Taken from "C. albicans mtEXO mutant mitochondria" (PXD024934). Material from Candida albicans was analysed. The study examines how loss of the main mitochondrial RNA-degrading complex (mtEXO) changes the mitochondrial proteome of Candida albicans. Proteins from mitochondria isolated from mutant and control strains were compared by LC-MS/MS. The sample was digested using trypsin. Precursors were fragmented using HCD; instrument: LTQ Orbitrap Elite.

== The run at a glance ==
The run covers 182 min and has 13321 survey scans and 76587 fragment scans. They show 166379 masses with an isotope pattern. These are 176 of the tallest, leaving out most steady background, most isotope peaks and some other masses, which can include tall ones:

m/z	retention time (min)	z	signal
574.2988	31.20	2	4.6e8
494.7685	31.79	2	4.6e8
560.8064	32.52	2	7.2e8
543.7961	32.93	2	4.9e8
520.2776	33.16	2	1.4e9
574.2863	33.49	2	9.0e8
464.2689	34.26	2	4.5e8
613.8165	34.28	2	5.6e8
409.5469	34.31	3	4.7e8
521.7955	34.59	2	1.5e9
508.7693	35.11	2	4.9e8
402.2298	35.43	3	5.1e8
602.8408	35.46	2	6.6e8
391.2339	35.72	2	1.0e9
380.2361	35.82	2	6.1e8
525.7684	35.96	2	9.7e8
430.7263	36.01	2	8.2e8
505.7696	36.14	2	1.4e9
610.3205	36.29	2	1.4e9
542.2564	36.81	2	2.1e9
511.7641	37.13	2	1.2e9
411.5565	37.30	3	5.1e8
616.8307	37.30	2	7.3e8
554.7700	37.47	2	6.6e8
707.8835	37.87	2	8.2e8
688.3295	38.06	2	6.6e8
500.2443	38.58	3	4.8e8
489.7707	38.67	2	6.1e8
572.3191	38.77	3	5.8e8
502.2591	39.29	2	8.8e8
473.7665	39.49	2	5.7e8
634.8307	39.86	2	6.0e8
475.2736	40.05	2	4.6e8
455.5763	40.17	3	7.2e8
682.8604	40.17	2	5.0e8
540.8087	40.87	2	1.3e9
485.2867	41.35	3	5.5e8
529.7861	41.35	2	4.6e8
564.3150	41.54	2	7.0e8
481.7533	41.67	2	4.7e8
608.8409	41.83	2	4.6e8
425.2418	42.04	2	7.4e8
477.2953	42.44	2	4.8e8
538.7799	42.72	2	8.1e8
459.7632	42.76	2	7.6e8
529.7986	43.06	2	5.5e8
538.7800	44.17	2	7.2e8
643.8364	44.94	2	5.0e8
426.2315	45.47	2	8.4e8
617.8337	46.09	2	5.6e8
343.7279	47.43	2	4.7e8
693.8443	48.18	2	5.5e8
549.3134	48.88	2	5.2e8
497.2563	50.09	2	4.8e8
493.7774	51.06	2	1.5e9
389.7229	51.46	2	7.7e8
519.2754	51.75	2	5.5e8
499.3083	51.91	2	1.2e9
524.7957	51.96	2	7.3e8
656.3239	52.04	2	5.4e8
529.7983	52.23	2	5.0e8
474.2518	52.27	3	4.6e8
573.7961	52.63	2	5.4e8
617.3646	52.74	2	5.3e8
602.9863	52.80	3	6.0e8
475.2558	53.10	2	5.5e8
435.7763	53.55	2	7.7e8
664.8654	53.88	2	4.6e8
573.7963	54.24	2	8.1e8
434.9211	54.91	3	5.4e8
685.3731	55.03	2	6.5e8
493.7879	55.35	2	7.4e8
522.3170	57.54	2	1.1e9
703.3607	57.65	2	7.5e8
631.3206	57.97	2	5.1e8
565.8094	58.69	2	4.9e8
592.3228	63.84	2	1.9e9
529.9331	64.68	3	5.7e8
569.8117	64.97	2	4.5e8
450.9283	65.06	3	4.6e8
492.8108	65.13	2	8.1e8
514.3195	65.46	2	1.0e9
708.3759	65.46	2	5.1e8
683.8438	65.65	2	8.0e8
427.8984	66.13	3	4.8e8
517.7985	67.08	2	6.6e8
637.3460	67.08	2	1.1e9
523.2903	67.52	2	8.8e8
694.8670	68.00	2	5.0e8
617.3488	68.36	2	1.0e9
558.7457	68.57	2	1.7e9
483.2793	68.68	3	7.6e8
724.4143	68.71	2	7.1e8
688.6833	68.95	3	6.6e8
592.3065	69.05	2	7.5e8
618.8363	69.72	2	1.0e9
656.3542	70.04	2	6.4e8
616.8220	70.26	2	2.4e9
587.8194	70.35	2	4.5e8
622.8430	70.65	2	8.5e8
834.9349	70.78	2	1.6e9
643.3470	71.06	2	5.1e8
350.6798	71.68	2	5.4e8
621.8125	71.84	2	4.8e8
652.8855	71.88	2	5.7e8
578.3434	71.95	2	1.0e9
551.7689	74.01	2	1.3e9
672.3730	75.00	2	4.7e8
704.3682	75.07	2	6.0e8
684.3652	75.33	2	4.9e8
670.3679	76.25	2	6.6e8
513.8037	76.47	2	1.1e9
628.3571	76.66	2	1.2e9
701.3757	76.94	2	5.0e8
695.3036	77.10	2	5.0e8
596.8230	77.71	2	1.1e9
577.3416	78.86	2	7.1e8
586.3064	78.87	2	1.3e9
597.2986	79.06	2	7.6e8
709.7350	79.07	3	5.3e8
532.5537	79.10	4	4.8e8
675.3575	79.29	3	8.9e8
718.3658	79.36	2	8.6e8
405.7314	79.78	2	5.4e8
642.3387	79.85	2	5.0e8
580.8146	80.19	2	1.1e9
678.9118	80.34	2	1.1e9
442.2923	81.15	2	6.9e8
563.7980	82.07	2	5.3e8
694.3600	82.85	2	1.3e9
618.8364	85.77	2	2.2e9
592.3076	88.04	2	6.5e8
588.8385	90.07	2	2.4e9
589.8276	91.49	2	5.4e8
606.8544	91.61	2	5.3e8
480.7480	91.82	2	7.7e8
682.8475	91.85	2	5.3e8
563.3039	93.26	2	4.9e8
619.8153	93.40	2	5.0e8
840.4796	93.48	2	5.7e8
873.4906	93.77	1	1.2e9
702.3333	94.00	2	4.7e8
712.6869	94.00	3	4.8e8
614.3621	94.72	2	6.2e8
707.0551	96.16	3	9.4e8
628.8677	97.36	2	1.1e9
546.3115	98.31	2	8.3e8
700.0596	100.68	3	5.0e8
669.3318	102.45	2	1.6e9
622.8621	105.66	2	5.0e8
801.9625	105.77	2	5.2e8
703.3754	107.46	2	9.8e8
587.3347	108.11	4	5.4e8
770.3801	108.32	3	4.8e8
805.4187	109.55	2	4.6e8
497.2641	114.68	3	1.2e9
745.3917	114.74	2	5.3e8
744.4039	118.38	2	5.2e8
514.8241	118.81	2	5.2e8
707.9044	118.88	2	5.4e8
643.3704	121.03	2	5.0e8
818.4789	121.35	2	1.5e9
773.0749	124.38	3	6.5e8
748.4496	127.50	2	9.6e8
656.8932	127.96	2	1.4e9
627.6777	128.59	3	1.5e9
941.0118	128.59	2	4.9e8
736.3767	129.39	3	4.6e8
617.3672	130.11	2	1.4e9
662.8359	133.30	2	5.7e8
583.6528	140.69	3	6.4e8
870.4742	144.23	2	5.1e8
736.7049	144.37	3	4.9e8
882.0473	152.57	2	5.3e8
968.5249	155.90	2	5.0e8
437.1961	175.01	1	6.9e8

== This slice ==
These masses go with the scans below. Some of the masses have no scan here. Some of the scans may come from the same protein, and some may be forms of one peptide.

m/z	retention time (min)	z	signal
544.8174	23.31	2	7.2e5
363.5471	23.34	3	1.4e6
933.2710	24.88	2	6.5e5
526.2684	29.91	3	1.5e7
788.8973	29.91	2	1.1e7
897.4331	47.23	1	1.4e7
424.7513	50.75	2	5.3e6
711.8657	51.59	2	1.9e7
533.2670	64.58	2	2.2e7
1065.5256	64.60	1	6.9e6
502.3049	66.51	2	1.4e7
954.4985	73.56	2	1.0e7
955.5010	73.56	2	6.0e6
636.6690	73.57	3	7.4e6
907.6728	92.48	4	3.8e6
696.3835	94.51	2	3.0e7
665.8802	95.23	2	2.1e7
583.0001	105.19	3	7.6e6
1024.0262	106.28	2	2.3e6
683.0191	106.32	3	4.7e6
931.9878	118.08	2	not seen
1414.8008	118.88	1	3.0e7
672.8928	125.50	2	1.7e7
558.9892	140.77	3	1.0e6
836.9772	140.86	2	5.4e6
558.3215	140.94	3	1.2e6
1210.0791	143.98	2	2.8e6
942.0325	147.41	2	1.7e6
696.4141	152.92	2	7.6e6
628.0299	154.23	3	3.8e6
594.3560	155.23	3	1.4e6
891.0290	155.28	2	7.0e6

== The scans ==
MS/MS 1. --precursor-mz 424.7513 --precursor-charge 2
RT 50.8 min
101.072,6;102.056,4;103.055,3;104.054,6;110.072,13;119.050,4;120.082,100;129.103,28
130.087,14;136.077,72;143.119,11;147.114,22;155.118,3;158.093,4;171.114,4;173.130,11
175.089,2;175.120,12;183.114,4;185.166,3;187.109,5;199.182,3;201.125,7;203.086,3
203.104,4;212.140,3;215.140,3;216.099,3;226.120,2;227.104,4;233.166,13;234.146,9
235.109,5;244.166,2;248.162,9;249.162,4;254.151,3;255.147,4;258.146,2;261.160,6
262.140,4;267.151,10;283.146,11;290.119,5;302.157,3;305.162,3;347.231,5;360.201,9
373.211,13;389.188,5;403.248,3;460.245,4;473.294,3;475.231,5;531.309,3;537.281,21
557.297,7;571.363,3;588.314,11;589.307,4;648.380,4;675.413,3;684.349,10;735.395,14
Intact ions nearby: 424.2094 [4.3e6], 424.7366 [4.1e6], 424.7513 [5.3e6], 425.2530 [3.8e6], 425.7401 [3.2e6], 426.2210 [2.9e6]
Interpreted peaks: y1 +K = 147.114; y2 +S = 234.146; y3 +I = 347.231; y6 +AMV = 648.380; b2 +LS = 201.125; y1-H2O = 129.103; y1-NH3 = 130.087; y4-NH3^2 = 215.140; b2-H2O = 183.114; b3-H2O = 254.151; a2 = 173.130; a3 = 244.166; imm. M = 104.054
First choice: LSAMVISK, 99%
Source protein: Serine/threonine-protein phosphatase (CAALFM_C703500WA, Q59R13)

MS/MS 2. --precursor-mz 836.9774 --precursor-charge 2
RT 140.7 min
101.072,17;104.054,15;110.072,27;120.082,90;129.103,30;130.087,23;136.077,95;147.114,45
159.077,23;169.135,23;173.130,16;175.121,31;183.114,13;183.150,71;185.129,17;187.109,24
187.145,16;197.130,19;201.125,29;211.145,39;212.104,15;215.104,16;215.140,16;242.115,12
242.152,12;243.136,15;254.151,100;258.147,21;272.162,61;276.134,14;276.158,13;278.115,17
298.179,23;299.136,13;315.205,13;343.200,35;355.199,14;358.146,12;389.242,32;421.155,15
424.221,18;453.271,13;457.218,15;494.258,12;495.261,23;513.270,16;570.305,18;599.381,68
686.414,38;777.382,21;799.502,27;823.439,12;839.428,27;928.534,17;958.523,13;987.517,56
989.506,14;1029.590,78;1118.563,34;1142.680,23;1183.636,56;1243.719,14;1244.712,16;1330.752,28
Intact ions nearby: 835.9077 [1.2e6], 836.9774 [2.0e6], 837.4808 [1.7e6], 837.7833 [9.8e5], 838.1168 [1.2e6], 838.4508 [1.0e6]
Interpreted peaks: y1 +K = 147.114; y2 +E = 276.158; y3 +L = 389.242; y5 +PI = 599.381; y6 +S = 686.414; y7 +L = 799.502; y8 +E = 928.534; y9 +T = 1029.590; y10 +I = 1142.680; y11 +T = 1243.719; y12 +S = 1330.752; b2 +AS = 159.077; b3 +L = 272.162; b4 +A = 343.200; y1-H2O = 129.103; y1-NH3 = 130.087; y2-H2O = 258.147; b3-H2O = 254.151; b6-H2O = 513.270; a4 = 315.205; internal-SL-CO = 173.130; internal-SL-H2O = 183.114; internal-LA = 185.129; internal-TI-CO = 187.145; internal-TI-H2O = 197.130; internal-SL = 201.125; internal-TI = 215.140; internal-EL = 243.136; internal-LSP = 298.179; internal-PILE = 453.271; y11 iso1 = 1244.712
First choice: ASLASTITELSPILEK, 99%
Source protein: Protein phosphatase 2A structural subunit (TPD3, Q5ADN1)
Apparently also in the isolation window: LPMEVIGTYNPIPVPLSGNDSGLK, 3+, precursor 837.78. Ions: b2 = 211.145; y8 = 777.382; y10 = 987.517; b10 = 1118.563; y12 = 1183.636

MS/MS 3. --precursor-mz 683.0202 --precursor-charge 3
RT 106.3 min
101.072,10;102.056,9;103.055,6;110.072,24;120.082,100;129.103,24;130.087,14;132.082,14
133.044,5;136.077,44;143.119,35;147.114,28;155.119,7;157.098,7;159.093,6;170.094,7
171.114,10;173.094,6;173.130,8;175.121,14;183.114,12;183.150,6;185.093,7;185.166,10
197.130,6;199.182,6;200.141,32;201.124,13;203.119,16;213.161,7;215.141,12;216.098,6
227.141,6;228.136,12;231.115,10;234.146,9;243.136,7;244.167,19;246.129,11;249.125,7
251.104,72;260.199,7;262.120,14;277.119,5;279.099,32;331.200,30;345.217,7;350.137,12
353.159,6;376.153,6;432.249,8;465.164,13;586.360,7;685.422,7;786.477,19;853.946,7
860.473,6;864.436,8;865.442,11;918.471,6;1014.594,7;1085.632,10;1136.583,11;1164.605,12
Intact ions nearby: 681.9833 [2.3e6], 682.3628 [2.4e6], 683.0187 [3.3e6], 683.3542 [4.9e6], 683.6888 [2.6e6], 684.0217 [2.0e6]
Interpreted peaks: y1 +K = 147.114; y2 +S = 234.146; y3 +P = 331.200; y4 +T = 432.249; y10 = 1164.605; y15^2 = 865.442; b2 +GL = 171.114; y1-H2O = 129.103; y1-NH3 = 130.087; y3-H2O^2 = 157.098; a2 = 143.119; internal-TNH = 353.159; imm. E = 102.056; imm. H = 110.072; imm. F = 120.082; imm. Y = 136.077
First choice: GLFNVTNHPMEVIYTPSK, 90%
Source protein: Genetic interactor of prohibitin 5, mitochondrial (CAALFM_C500050WA, A0A1D8PMU0)
Apparently also in the isolation window: DYADISIAVATPK, 2+, precursor 682.36. Ions: y2 = 244.167; b2 = 279.099; y3 = 345.217; b3 = 350.137; b4 = 465.164; y6 = 586.360; y8 = 786.477; y10 = 1014.594; y11 = 1085.632

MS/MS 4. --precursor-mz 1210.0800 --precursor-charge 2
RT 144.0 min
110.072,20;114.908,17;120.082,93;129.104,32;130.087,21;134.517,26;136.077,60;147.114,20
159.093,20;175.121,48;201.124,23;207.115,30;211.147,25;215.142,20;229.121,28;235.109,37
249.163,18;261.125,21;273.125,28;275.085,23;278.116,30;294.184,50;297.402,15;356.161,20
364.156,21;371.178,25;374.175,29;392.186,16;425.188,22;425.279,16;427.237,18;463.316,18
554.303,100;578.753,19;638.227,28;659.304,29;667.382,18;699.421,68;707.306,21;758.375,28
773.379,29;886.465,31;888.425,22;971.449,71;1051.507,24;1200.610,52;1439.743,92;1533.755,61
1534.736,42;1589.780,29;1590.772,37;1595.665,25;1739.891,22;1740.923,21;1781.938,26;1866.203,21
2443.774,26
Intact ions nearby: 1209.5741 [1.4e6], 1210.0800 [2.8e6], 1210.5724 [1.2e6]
Interpreted peaks: y1 +K = 147.114; y2 +F = 294.184; y4 +PY = 554.303; y5 +I = 667.382; y13 = 1439.743; b2 +SF = 235.109; b3 +E = 364.156; b5 +NC(cam) = 638.227; y1-H2O = 129.104; y1-NH3 = 130.087; a2 = 207.115; internal-C(cam)PL = 371.178; imm. F = 120.082; imm. Y = 136.077
First choice: SFENC(cam)PLMPSTSTGLEIPYFK picked at isotope +1, 90%
Source protein: Uncharacterized protein (FOB64_000517, A0A8H6C589)

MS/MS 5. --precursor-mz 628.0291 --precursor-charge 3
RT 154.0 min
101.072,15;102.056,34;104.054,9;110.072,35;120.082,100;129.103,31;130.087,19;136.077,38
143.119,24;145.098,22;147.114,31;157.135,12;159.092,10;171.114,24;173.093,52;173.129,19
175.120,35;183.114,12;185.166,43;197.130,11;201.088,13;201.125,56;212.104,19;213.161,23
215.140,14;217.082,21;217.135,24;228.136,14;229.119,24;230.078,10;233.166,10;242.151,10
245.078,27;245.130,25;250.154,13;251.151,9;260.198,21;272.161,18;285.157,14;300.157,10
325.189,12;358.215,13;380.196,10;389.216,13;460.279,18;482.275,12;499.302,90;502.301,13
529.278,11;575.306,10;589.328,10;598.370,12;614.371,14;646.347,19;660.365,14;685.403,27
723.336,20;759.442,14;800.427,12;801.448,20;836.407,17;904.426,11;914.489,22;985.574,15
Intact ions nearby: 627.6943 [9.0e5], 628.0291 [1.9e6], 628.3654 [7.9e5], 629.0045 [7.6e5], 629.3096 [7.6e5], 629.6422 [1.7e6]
Interpreted peaks: y1 +R = 175.120; y4 +PNI = 499.302; y4^2 = 250.154; y5 +V = 598.370; y6 +S = 685.403; y7 +D = 800.427; b2 +VL = 213.161; y4-NH3 = 482.275; a2 = 185.166; internal-ING = 285.157; internal-PNI = 325.189; internal-LPF = 358.215; internal-PFING = 529.278; imm. F = 120.082
First choice: VLPFINGLINDSVPNIR picked at isotope +1, 85% / none of these, 15%
Source protein: Protein phosphatase 2A structural subunit (TPD3, Q5ADN1)

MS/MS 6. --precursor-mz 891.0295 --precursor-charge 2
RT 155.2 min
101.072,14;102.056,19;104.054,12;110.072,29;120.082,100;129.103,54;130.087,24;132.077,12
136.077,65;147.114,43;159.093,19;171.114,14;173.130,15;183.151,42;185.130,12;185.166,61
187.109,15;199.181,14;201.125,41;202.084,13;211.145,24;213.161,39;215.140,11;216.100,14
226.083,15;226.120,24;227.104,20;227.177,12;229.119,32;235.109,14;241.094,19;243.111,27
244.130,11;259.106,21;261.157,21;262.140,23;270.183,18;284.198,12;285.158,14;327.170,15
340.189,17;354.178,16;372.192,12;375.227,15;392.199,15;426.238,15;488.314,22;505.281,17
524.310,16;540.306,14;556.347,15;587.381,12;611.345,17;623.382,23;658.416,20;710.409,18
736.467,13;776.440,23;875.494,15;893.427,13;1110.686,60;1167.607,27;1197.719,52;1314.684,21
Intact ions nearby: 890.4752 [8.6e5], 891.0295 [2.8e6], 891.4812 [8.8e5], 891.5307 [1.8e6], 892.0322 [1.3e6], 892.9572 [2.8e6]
Interpreted peaks: y1 +K = 147.114; y2 +D = 262.140; y3 +I = 375.227; y4 +I = 488.314; y5 +V = 587.381; y6 +A = 658.416; y10 = 1110.686; y11 +S = 1197.719; b2 +VL = 213.161; b3 +G = 270.183; y1-H2O = 129.103; y1-NH3 = 130.087; y2-H2O = 244.130; y15-NH3^2 = 776.440; a2 = 185.166; internal-GNS-H2O = 241.094; internal-GNS = 259.106; internal-IAV = 284.198; internal-LGN = 285.158; internal-PEL = 340.189; internal-LGNS = 372.192; internal-PELIA = 524.310; internal-PELIAV = 623.382; imm. E = 102.056
First choice: VLGNSLSPELIAVIIDK, 99%
Source protein: Uncharacterized protein (FOB64_000517, A0A8H6C589)

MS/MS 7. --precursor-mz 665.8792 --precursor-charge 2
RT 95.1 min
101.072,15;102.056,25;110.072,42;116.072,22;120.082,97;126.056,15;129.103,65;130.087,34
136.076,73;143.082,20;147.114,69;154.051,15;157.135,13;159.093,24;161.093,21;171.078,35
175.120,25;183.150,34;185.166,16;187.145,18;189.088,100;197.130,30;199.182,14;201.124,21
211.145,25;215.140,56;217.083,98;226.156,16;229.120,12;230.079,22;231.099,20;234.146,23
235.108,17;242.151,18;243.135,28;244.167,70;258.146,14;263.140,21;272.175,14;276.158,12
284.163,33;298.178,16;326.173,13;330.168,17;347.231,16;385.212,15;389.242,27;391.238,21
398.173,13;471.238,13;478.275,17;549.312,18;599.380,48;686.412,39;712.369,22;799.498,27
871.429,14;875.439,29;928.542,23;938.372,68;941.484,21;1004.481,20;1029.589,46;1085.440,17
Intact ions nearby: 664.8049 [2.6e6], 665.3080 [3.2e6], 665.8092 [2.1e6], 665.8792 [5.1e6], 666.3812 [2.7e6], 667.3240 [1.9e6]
Compared with scan 2, this peptide measures about 342.20 Da lighter. Recurring here: that scan's y1, y2, y3, y5, y6, y7, y8 and y9.
Interpreted peaks: y1 +K = 147.114; y2 +E = 276.158; y3 +L = 389.242; y5 +PI = 599.380; y6 +S = 686.412; y7 +L = 799.498; y8 +E = 928.542; y9 +T = 1029.589; b2 +ST = 189.088; y1-H2O = 129.103; y1-NH3 = 130.087; y2-H2O = 258.146; b2-H2O = 171.078; b3-H2O = 284.163; b4-H2O = 385.212; a2 = 161.093; internal-LSP = 298.178; internal-ELS = 330.168; imm. E = 102.056
First choice: STITELSPILEK, 99%
Source protein: Protein phosphatase 2A structural subunit (TPD3, Q5ADN1)

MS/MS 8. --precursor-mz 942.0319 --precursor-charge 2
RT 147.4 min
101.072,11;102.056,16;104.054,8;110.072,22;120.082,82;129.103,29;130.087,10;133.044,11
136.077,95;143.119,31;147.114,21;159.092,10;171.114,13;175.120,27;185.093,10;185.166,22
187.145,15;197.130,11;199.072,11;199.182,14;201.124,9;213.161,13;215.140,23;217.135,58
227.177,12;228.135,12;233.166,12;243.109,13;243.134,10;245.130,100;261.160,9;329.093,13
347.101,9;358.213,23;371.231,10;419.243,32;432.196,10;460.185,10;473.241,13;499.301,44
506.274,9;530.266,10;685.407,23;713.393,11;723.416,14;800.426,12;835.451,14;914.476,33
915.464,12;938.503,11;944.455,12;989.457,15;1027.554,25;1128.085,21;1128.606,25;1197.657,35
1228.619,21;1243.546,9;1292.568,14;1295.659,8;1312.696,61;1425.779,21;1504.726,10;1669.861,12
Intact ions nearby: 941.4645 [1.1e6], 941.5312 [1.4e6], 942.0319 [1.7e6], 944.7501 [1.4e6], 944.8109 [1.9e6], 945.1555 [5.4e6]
Interpreted peaks: y1 +R = 175.120; y4 +PNI = 499.301; y6 +SV = 685.407; y7 +D = 800.426; y8 +N = 914.476; y9 +I = 1027.554; y12 +N(deam)GL = 1312.696; y13 +I = 1425.779; y13^2 = 713.393; y15^2 +PF = 835.451; b2 +VL = 213.161; b11 = 1197.657; y12-NH3 = 1295.659; a2 = 185.166; internal-LPF = 358.213; internal-PFIN(deam) = 473.241; internal-PFIN(deam)G = 530.266; imm. F = 120.082
First choice: VLPFIN(deam)GLINDSVPNIR picked at isotope +1, 90%
Source protein: Protein phosphatase 2A structural subunit (TPD3, Q5ADN1)

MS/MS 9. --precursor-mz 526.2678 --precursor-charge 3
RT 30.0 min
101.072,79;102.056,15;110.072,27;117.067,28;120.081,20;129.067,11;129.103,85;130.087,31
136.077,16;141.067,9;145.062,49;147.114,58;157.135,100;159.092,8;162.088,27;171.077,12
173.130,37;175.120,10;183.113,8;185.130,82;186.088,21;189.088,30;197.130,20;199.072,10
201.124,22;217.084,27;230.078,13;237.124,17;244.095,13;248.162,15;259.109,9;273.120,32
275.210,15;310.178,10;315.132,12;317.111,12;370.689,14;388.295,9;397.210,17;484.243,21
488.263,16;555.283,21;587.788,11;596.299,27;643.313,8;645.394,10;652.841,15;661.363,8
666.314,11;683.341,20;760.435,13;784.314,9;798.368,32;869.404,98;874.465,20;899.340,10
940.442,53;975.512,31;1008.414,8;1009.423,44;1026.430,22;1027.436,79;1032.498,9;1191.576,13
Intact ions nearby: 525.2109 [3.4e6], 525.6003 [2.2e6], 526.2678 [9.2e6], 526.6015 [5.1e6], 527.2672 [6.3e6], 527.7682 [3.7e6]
Interpreted peaks: y1 +K = 147.114; y2 +K = 275.210; y3 +L = 388.295; y5 +QE = 645.394; y7 +ND = 874.465; y8 +T = 975.512; y8^2 = 488.263; y10 +SE = 1191.576; y10^2 = 596.299; y11^2 +L = 652.841; b2 +SG = 145.062; b3 +Q = 273.120; y1-H2O = 129.103; y1-NH3 = 130.087; y10-NH3^2 = 587.788; a2 = 117.067; imm. Q = 101.072; imm. E = 102.056
First choice: SGQLSETNDQELKK, 99%
Source protein: Protein phosphatase 2A structural subunit (TPD3, Q5ADN1)
Apparently also in the isolation window: LAADQASSYK, 2+, precursor 527.27. Ions: b2 = 185.130; y2 = 310.178; y3 = 397.210; y4 = 484.243; y5 = 555.283; y6 = 683.341; y7 = 798.368; y8 = 869.404; y9 = 940.442

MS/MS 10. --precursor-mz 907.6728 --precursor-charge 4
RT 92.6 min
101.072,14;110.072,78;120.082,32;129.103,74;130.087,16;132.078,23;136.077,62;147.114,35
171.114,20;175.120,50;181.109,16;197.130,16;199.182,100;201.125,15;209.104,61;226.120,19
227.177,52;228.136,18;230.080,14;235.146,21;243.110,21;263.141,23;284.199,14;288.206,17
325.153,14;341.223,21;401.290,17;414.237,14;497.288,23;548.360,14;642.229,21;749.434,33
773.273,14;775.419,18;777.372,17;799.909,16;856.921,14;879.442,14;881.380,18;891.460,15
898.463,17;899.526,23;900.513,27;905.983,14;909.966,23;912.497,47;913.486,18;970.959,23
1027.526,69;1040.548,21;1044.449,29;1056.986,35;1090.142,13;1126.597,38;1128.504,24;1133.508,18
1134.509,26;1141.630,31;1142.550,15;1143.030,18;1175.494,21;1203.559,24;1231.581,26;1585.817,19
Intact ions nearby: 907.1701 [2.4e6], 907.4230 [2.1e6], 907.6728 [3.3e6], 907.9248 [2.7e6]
Interpreted peaks: y1 +R = 175.120; y2 +I = 288.206; y3 +I = 401.290; y4 +F = 548.360; y6 +SN = 749.434; y7 +Y = 912.497; y8 +D = 1027.526; y9 +V = 1126.597; y14^2 = 856.921; y16^2 +NN = 970.959; y18^2 +GD = 1056.986; y30^3 = 1133.508; b2 +LL = 227.177; b3 +N = 341.223; a2 = 199.182; internal-GDKI = 414.237; imm. Q = 101.072; imm. F = 120.082; imm. Y = 136.077
First choice: LLNQGDKIDNDDGNGDNNDNNDKVDYSNFIIR picked at isotope +3, 55% / LLNQGDKIDNDDGN(deam)GDNNDNNDKVDYSNFIIR picked at isotope +2, 30% / none of these, 15%
Source protein: Protein phosphatase 2A structural subunit (TPD3, Q5ADN1)

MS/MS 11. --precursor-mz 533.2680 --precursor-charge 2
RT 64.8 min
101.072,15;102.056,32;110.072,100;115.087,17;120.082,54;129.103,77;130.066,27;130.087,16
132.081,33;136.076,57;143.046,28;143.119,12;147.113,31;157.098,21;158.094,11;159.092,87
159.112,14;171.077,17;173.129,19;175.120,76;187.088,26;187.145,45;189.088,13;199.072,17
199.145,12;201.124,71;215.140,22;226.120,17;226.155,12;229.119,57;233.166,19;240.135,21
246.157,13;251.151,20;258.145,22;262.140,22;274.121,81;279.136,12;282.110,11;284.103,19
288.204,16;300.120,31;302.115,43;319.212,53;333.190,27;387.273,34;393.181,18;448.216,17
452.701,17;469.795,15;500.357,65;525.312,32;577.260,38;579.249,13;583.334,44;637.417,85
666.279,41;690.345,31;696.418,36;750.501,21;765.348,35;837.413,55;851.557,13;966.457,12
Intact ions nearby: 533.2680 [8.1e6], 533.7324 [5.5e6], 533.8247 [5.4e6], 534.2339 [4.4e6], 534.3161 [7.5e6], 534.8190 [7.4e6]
Interpreted peaks: y1 +R = 175.120; y3 +AS = 333.190; y4 +D = 448.216; y5 +E = 577.260; y6 +L = 690.345; y7 +F = 837.413; y8 +E = 966.457; b2 +VE = 229.119; y1-NH3 = 158.094; a2 = 201.124; imm. E = 102.056; imm. F = 120.082
First choice: VEFLEDASR, 99%
Source protein: Small ribosomal subunit protein eS28 (RPS28B, A0A1D8PQN0)
Apparently also in the isolation window: DWVSGEMDK, 2+, precursor 533.73. Ions: y1 = 147.113; y2 = 262.140; b2 = 302.115; y3 = 393.181; y5 = 579.249; y6 = 666.279; y7 = 765.348

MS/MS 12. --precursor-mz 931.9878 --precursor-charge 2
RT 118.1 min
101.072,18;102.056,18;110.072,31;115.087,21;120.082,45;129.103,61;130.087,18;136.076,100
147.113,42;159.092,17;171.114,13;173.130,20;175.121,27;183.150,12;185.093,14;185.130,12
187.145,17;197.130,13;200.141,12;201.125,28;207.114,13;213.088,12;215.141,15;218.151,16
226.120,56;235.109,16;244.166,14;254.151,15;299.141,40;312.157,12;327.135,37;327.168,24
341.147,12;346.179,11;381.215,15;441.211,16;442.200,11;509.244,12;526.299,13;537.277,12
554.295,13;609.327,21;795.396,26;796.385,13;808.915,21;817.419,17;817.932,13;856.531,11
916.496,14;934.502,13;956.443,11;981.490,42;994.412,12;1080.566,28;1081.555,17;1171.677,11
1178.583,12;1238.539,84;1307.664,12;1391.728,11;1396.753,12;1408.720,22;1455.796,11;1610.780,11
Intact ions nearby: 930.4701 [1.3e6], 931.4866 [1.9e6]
Interpreted peaks: none made
First choice: not identified

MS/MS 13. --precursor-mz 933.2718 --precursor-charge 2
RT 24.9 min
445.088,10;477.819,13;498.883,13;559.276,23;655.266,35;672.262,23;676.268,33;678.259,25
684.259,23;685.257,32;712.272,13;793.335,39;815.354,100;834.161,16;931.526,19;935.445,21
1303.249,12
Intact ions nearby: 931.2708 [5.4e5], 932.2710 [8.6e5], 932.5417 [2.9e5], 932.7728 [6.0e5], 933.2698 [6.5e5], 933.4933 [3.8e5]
Interpreted peaks: none made
First choice: no reliable match

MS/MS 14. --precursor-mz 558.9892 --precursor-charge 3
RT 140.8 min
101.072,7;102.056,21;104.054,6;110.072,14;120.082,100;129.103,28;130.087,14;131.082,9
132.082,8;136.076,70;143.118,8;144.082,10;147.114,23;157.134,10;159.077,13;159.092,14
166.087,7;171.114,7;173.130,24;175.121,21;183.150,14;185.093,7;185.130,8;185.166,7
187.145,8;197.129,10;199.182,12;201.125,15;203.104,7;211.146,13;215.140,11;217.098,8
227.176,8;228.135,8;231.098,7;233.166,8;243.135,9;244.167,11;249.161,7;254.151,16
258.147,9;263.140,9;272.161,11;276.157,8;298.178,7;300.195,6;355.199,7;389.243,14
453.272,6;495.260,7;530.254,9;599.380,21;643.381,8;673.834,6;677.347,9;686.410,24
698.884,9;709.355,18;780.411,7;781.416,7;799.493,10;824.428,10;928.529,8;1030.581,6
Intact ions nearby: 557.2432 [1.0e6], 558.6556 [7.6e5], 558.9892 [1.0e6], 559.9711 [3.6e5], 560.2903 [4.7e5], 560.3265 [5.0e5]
Interpreted peaks: y1 +K = 147.114; y2 +E = 276.157; y3 +L = 389.243; y5 +PI = 599.380; y5^2 = 300.195; y6 +S = 686.410; y7 +L = 799.493; y8 +E = 928.529; b2 +AS = 159.077; b3 +L = 272.161; y1-H2O = 129.103; y1-NH3 = 130.087; y2-H2O = 258.147; b3-H2O = 254.151; a2 = 131.082; a3 = 244.167; internal-LSP = 298.178; internal-PILE = 453.272; imm. E = 102.056
First choice: ASLASTITELSPILEK picked at isotope +2, 99%
Source protein: Protein phosphatase 2A structural subunit (TPD3, Q5ADN1)

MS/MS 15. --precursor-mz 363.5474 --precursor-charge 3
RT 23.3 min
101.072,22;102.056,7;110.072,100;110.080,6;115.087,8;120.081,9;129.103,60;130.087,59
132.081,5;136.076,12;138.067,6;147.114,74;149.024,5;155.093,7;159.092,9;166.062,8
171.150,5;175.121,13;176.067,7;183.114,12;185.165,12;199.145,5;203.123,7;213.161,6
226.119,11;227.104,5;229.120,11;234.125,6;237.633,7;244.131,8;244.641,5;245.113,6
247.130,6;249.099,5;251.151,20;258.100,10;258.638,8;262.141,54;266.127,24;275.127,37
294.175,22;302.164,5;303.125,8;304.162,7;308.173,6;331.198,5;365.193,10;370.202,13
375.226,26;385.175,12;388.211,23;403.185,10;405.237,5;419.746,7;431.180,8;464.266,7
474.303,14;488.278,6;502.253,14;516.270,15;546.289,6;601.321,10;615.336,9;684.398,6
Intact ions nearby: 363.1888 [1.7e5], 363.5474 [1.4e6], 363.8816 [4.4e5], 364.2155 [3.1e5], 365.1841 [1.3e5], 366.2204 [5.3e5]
Interpreted peaks: y1 +K = 147.114; y2 +D = 262.141; y3 +L = 375.226; y7^2 = 419.746; y8^2 +H = 488.278; b2 +IH = 251.151; b3 +H = 388.211; b4 +Q = 516.270; b4^2 = 258.638; b5 +V = 615.336; b5^2 = 308.173; y1-H2O = 129.103; y1-NH3 = 130.087; y2-H2O = 244.131; y2-NH3 = 245.113; y6-NH3 = 684.398; b3-H2O = 370.202; internal-VV-CO = 171.150; internal-VL-CO = 185.165; internal-VV = 199.145; internal-VL = 213.161; internal-LD = 229.120; internal-HH-CO = 247.130; internal-HQ = 266.127; internal-HH = 275.127; internal-HQV = 365.193; internal-HHQ = 403.185; internal-HQVV = 464.266; internal-HHQV = 502.253; imm. Q = 101.072; imm. H = 110.072
First choice: IHHQVVLDK, 99%
Source protein: Genetic interactor of prohibitin 5, mitochondrial (CAALFM_C500050WA, A0A1D8PMU0)

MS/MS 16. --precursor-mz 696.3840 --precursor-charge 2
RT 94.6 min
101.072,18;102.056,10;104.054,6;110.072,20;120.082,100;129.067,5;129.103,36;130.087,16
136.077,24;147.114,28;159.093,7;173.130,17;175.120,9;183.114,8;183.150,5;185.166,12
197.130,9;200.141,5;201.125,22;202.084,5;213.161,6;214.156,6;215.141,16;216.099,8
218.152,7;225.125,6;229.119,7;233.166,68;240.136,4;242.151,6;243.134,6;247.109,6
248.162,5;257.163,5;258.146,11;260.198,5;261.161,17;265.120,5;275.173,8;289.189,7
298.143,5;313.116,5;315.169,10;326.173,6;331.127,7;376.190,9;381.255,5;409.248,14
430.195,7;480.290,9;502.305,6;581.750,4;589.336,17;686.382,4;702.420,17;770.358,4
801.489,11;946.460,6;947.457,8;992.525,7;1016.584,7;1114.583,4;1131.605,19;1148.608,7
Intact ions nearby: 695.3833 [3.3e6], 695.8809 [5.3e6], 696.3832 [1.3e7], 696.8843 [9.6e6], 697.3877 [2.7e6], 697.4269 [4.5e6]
Interpreted peaks: y1 +K = 147.114; y2 +Q = 275.173; y4 +NL = 502.305; y5 +S = 589.336; y6 +L = 702.420; y7 +V = 801.489; y9 +SQ = 1016.584; y10 +D = 1131.605; b2 +FI = 261.161; b3 +D = 376.190; y1-H2O = 129.103; y1-NH3 = 130.087; y2-H2O = 257.163; y2-NH3 = 258.146; y10-NH3 = 1114.583; a2 = 233.166; internal-LS-CO = 173.130; internal-LS-H2O = 183.114; internal-VL-CO = 185.166; internal-LS = 201.125; internal-SN = 202.084; internal-VL = 213.161; internal-LQ-CO = 214.156; internal-SQ = 216.099; internal-ID = 229.119; internal-LQ = 242.151; internal-DSQ-H2O = 313.116; internal-SQV = 315.169; internal-DSQ = 331.127; internal-DSQV = 430.195; imm. Q = 101.072; imm. F = 120.082
First choice: FIDSQVLSNLQK, 99%
Source protein: Protein phosphatase 2A structural subunit (TPD3, Q5ADN1)

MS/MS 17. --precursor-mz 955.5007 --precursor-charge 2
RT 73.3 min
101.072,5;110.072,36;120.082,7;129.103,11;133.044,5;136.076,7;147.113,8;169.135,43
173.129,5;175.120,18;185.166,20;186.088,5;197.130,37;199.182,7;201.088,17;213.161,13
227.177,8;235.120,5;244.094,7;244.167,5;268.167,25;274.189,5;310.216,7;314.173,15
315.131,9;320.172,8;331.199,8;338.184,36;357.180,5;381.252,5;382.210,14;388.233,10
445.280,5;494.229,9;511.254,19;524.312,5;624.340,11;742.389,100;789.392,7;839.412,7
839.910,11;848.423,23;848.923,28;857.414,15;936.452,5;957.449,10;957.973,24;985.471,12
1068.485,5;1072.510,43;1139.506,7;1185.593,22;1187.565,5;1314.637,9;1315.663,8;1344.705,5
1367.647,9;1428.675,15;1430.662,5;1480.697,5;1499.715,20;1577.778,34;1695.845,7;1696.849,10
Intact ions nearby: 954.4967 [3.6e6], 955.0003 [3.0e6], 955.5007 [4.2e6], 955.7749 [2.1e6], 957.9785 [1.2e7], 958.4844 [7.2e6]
Interpreted peaks: y1 +R = 175.120; y2 +V = 274.189; y3 +N = 388.233; y6 +PQE = 742.389; y7 +D = 857.414; y8 +Q = 985.471; y9 +S = 1072.510; y10 +L = 1185.593; y11 +E = 1314.637; y12 +N = 1428.675; y13 +A = 1499.715; y15 +PV = 1695.845; y15^2 = 848.423; b2 +IV = 213.161; b3 +P = 310.216; y7-H2O = 839.412; y15-NH3^2 = 839.910; a2 = 185.166; internal-PVA = 268.167; internal-ANE = 315.131; internal-NEL = 357.180; internal-PVAN = 382.210; internal-PVANE = 511.254; internal-PVANEL = 624.340; imm. Q = 101.072; y15^2 iso1 = 848.923; y15 iso1 = 1696.849
First choice: IVPVANELSQDPQENVR picked at isotope +2, 99%
Source protein: Protein phosphatase 2A structural subunit (TPD3, Q5ADN1)

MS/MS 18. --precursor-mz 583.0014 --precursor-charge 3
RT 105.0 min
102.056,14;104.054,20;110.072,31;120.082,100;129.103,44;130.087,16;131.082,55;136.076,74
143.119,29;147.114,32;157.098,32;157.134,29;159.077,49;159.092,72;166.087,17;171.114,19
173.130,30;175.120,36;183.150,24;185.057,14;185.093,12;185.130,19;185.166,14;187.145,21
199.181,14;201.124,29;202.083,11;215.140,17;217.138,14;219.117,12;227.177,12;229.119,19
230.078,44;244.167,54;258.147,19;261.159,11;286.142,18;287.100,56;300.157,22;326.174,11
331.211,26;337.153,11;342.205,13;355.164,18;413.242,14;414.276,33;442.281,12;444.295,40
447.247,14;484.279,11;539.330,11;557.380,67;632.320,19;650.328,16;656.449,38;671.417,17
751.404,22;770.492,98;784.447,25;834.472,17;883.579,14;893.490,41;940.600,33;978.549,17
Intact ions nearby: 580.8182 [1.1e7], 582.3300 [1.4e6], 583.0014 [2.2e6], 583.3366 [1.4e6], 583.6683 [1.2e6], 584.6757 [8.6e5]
Interpreted peaks: y1 +K = 147.114; y2 +P = 244.167; y8 = 893.490; y8^2 = 447.247; b2 +SA = 159.077; b3 +V = 258.147; y1-H2O = 129.103; y1-NH3 = 130.087; a2 = 131.082; imm. H = 110.072
First choice: SAVADLLALPHSQSIPK, 90%
Source protein: Genetic interactor of prohibitin 5, mitochondrial (CAALFM_C500050WA, A0A1D8PMU0)

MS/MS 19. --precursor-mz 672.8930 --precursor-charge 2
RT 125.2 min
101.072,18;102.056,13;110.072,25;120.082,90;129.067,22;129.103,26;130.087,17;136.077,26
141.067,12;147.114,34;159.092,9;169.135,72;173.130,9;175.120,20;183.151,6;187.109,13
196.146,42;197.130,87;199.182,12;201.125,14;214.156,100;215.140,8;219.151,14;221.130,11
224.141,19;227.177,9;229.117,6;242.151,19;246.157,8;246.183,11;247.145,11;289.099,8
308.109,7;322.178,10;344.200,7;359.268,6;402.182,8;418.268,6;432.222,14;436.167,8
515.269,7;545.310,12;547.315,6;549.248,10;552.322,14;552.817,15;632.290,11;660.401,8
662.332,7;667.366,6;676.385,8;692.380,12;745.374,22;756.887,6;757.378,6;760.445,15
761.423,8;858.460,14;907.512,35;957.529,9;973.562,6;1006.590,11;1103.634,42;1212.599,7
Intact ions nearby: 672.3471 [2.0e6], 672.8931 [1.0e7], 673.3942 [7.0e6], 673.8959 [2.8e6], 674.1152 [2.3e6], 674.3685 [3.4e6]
Interpreted peaks: y1 +K = 147.114; y2 +V = 246.183; y3 +L = 359.268; y6 +C(cam)QL = 760.445; y7 +F = 907.512; y8 +V = 1006.590; y9 +P = 1103.634; y9^2 = 552.322; b2 +QL = 242.151; b6 = 745.374; y1-H2O = 129.103; y1-NH3 = 130.087; b2-H2O = 224.141; b3-NH3 = 322.178; a1 = 101.072; a2 = 214.156; internal-PV-CO = 169.135; internal-PV = 197.130; internal-LL-CO = 199.182; internal-VF-CO = 219.151; internal-LL = 227.177; internal-VF = 247.145; internal-C(cam)Q = 289.099; internal-FC(cam) = 308.109; internal-PVF = 344.200; internal-C(cam)QL = 402.182; internal-FC(cam)Q = 436.167; internal-C(cam)QLL = 515.269; internal-FC(cam)QL = 549.248; internal-PVFC(cam)Q = 632.290; imm. F = 120.082
First choice: QLPVFC(cam)QLLVK, 99%
Source protein: Protein phosphatase 2A structural subunit (TPD3, Q5ADN1)
Apparently also in the isolation window: TFGIHPLTTEDIFLGEAR, 3+, precursor 673.02. Ions: y1 = 175.120; y2 = 246.157; y4 = 432.222; y5 = 545.310; y6 = 692.380; b11 = 1212.599

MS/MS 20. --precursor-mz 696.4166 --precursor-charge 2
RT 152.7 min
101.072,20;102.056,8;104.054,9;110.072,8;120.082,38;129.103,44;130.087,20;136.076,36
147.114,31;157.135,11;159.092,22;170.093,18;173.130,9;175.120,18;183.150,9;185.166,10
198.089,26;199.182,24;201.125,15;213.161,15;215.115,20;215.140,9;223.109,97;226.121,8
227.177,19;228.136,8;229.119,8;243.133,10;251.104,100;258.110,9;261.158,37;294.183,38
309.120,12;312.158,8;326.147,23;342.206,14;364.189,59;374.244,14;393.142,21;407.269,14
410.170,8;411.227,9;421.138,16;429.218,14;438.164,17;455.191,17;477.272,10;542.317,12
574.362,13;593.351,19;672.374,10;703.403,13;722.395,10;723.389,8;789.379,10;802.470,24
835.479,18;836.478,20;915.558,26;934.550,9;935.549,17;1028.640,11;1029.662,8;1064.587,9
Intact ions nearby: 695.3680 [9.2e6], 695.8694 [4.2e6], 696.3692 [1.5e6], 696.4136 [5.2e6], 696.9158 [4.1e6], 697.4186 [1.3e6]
Interpreted peaks: y1 +K = 147.114; y2 +N = 261.158; y3 +I = 374.244; y5 +SL = 574.362; y6 +E = 703.403; y7 +V = 802.470; y8 +L = 915.558; y9 +I = 1028.640; b2 +SY = 251.104; b3 +L = 364.189; b4 +I = 477.272; y1-H2O = 129.103; y1-NH3 = 130.087; a2 = 223.109; internal-LVE = 342.206; imm. E = 102.056; imm. Y = 136.076
First choice: SYLILVESLINK, 99%
Source protein: Protein phosphatase 2A structural subunit (TPD3, Q5ADN1)

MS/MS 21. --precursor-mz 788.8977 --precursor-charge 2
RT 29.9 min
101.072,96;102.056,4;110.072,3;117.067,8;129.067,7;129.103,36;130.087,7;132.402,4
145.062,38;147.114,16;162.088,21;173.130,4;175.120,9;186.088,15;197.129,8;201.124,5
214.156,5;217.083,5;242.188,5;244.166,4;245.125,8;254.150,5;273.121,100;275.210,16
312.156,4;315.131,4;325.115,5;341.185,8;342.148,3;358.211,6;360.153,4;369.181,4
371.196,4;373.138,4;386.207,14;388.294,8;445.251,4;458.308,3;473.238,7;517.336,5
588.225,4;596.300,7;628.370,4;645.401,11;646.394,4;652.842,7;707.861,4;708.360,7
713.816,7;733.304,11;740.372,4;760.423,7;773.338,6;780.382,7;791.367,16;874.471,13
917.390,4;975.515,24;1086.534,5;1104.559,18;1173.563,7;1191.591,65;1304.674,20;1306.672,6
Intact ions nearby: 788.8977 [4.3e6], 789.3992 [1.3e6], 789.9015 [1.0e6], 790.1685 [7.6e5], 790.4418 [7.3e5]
The same neutral mass as scan 9, in a different charge state and at about the same time. Shared peaks include scan 9's y2, y3, y5, y7, y8, y10, y10^2 and y11^2.
Interpreted peaks: y1 +K = 147.114; y2 +K = 275.210; y3 +L = 388.294; y4 +E = 517.336; y5 +Q = 645.401; y6 +D = 760.423; y7 +N = 874.471; y8 +T = 975.515; y9 +E = 1104.559; y10 +S = 1191.591; y10^2 = 596.300; y11 +L = 1304.674; y11^2 = 652.842; b2 +SG = 145.062; b3 +Q = 273.121; b4 +L = 386.207; b5 +S = 473.238; y1-H2O = 129.103; y1-NH3 = 130.087; y5-NH3 = 628.370; y12-H2O^2 = 707.861; y12-NH3^2 = 708.360; b4-NH3 = 369.181; a2 = 117.067; a3 = 245.125; a4 = 358.211; precursor-NH3^2 = 780.382; internal-LS-CO = 173.130; internal-GQ = 186.088; internal-LS = 201.124; internal-SE = 217.083; internal-LK = 242.188; internal-QEL = 371.196; internal-DQE = 373.138; imm. Q = 101.072; imm. E = 102.056
First choice: SGQLSETNDQELKK, 99%
Source protein: Protein phosphatase 2A structural subunit (TPD3, Q5ADN1)

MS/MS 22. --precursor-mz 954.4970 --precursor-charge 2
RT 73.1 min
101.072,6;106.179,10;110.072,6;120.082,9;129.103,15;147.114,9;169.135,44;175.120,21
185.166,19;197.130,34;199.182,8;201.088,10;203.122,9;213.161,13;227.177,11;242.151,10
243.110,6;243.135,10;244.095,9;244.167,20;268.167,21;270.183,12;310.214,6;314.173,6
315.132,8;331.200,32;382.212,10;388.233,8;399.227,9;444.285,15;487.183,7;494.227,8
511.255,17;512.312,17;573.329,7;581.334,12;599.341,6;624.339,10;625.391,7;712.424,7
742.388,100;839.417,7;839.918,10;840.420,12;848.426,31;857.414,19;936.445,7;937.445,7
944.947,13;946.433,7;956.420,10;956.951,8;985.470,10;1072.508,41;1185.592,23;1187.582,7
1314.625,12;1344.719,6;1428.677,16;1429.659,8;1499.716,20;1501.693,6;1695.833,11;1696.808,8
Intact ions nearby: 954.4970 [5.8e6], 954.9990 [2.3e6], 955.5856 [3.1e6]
Interpreted peaks: y1 +R = 175.120; y3 +NV = 388.233; y6 +PQE = 742.388; y7 +D = 857.414; y8 +Q = 985.470; y9 +S = 1072.508; y10 +L = 1185.592; y11 +E = 1314.625; y12 +N = 1428.677; y13 +A = 1499.716; y15 +PV = 1695.833; y15^2 = 848.426; b2 +IV = 213.161; b3 +P = 310.214; y15-NH3^2 = 839.918; a2 = 185.166; internal-VP-CO = 169.135; internal-VP = 197.130; internal-EL = 243.135; internal-NE = 244.095; internal-PVA = 268.167; internal-ANE = 315.132; internal-PVAN = 382.212; internal-PVANE = 511.255; internal-PVANEL = 624.339; imm. Q = 101.072; y15-NH3^2 iso1 = 840.420
First choice: IVPVANELSQDPQENVR, 99%
Source protein: Protein phosphatase 2A structural subunit (TPD3, Q5ADN1)

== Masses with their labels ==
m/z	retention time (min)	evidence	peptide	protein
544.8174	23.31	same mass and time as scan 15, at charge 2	IHHQVVLDK	Genetic interactor of prohibitin 5, mitochondrial (A0A1D8PMU0)
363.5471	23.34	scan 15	IHHQVVLDK	Genetic interactor of prohibitin 5, mitochondrial (A0A1D8PMU0)
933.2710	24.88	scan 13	unknown	-
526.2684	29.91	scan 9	SGQLSETNDQELKK	TPD3
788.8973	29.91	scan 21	SGQLSETNDQELKK	TPD3
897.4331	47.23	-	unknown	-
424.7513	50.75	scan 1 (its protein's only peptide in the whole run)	LSAMVISK	Serine/threonine-protein phosphatase (Q59R13) (rests on one peptide)
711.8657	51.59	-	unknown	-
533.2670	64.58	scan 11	VEFLEDASR	RPS28B
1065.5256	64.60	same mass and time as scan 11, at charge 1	VEFLEDASR	RPS28B
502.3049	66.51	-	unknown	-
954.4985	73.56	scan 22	IVPVANELSQDPQENVR	TPD3
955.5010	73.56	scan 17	IVPVANELSQDPQENVR picked at isotope +2	TPD3
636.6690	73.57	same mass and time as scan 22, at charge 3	IVPVANELSQDPQENVR	TPD3
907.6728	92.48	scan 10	LLNQGDKIDNDDGNGDNNDNNDKVDYSNFIIR picked at isotope +3 (uncertain)	TPD3
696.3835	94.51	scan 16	FIDSQVLSNLQK	TPD3
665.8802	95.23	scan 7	STITELSPILEK	TPD3
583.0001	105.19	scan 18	SAVADLLALPHSQSIPK	Genetic interactor of prohibitin 5, mitochondrial (A0A1D8PMU0)
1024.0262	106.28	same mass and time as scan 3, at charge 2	GLFNVTNHPMEVIYTPSK	Genetic interactor of prohibitin 5, mitochondrial (A0A1D8PMU0)
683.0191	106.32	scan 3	GLFNVTNHPMEVIYTPSK	Genetic interactor of prohibitin 5, mitochondrial (A0A1D8PMU0)
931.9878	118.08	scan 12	unknown	-
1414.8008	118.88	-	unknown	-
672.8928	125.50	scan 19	QLPVFC(cam)QLLVK	TPD3
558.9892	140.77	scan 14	ASLASTITELSPILEK picked at isotope +2	TPD3
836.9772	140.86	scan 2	ASLASTITELSPILEK	TPD3
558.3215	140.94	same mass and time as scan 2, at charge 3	ASLASTITELSPILEK	TPD3
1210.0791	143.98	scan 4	SFENC(cam)PLMPSTSTGLEIPYFK picked at isotope +1	Uncharacterized protein (A0A8H6C589)
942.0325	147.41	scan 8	VLPFIN(deam)GLINDSVPNIR picked at isotope +1	TPD3
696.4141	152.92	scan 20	SYLILVESLINK	TPD3
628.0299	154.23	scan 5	VLPFINGLINDSVPNIR picked at isotope +1	TPD3
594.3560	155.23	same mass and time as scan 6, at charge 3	VLGNSLSPELIAVIIDK	Uncharacterized protein (A0A8H6C589)
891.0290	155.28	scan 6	VLGNSLSPELIAVIIDK	Uncharacterized protein (A0A8H6C589)

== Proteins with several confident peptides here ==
- Scans 2, 5, 7, 8, 9, 10, 14, 16, 17, 19, 20, 21 and 22: 9 peptides of Protein phosphatase 2A structural subunit (TPD3, Q5ADN1). These scans cover residues 321-331, 343-375, 503-534, 557-573, 579-590 and 593-618 of its 643 residues.
- Scans 3, 15 and 18: 3 peptides of Genetic interactor of prohibitin 5, mitochondrial (CAALFM_C500050WA, A0A1D8PMU0). These scans cover residues 36-52, 146-163 and 167-175 of its 232 residues.
- Scans 4 and 6: 2 peptides of Uncharacterized protein (FOB64_000517, A0A8H6C589). These scans cover residues 130-167 of its 267 residues.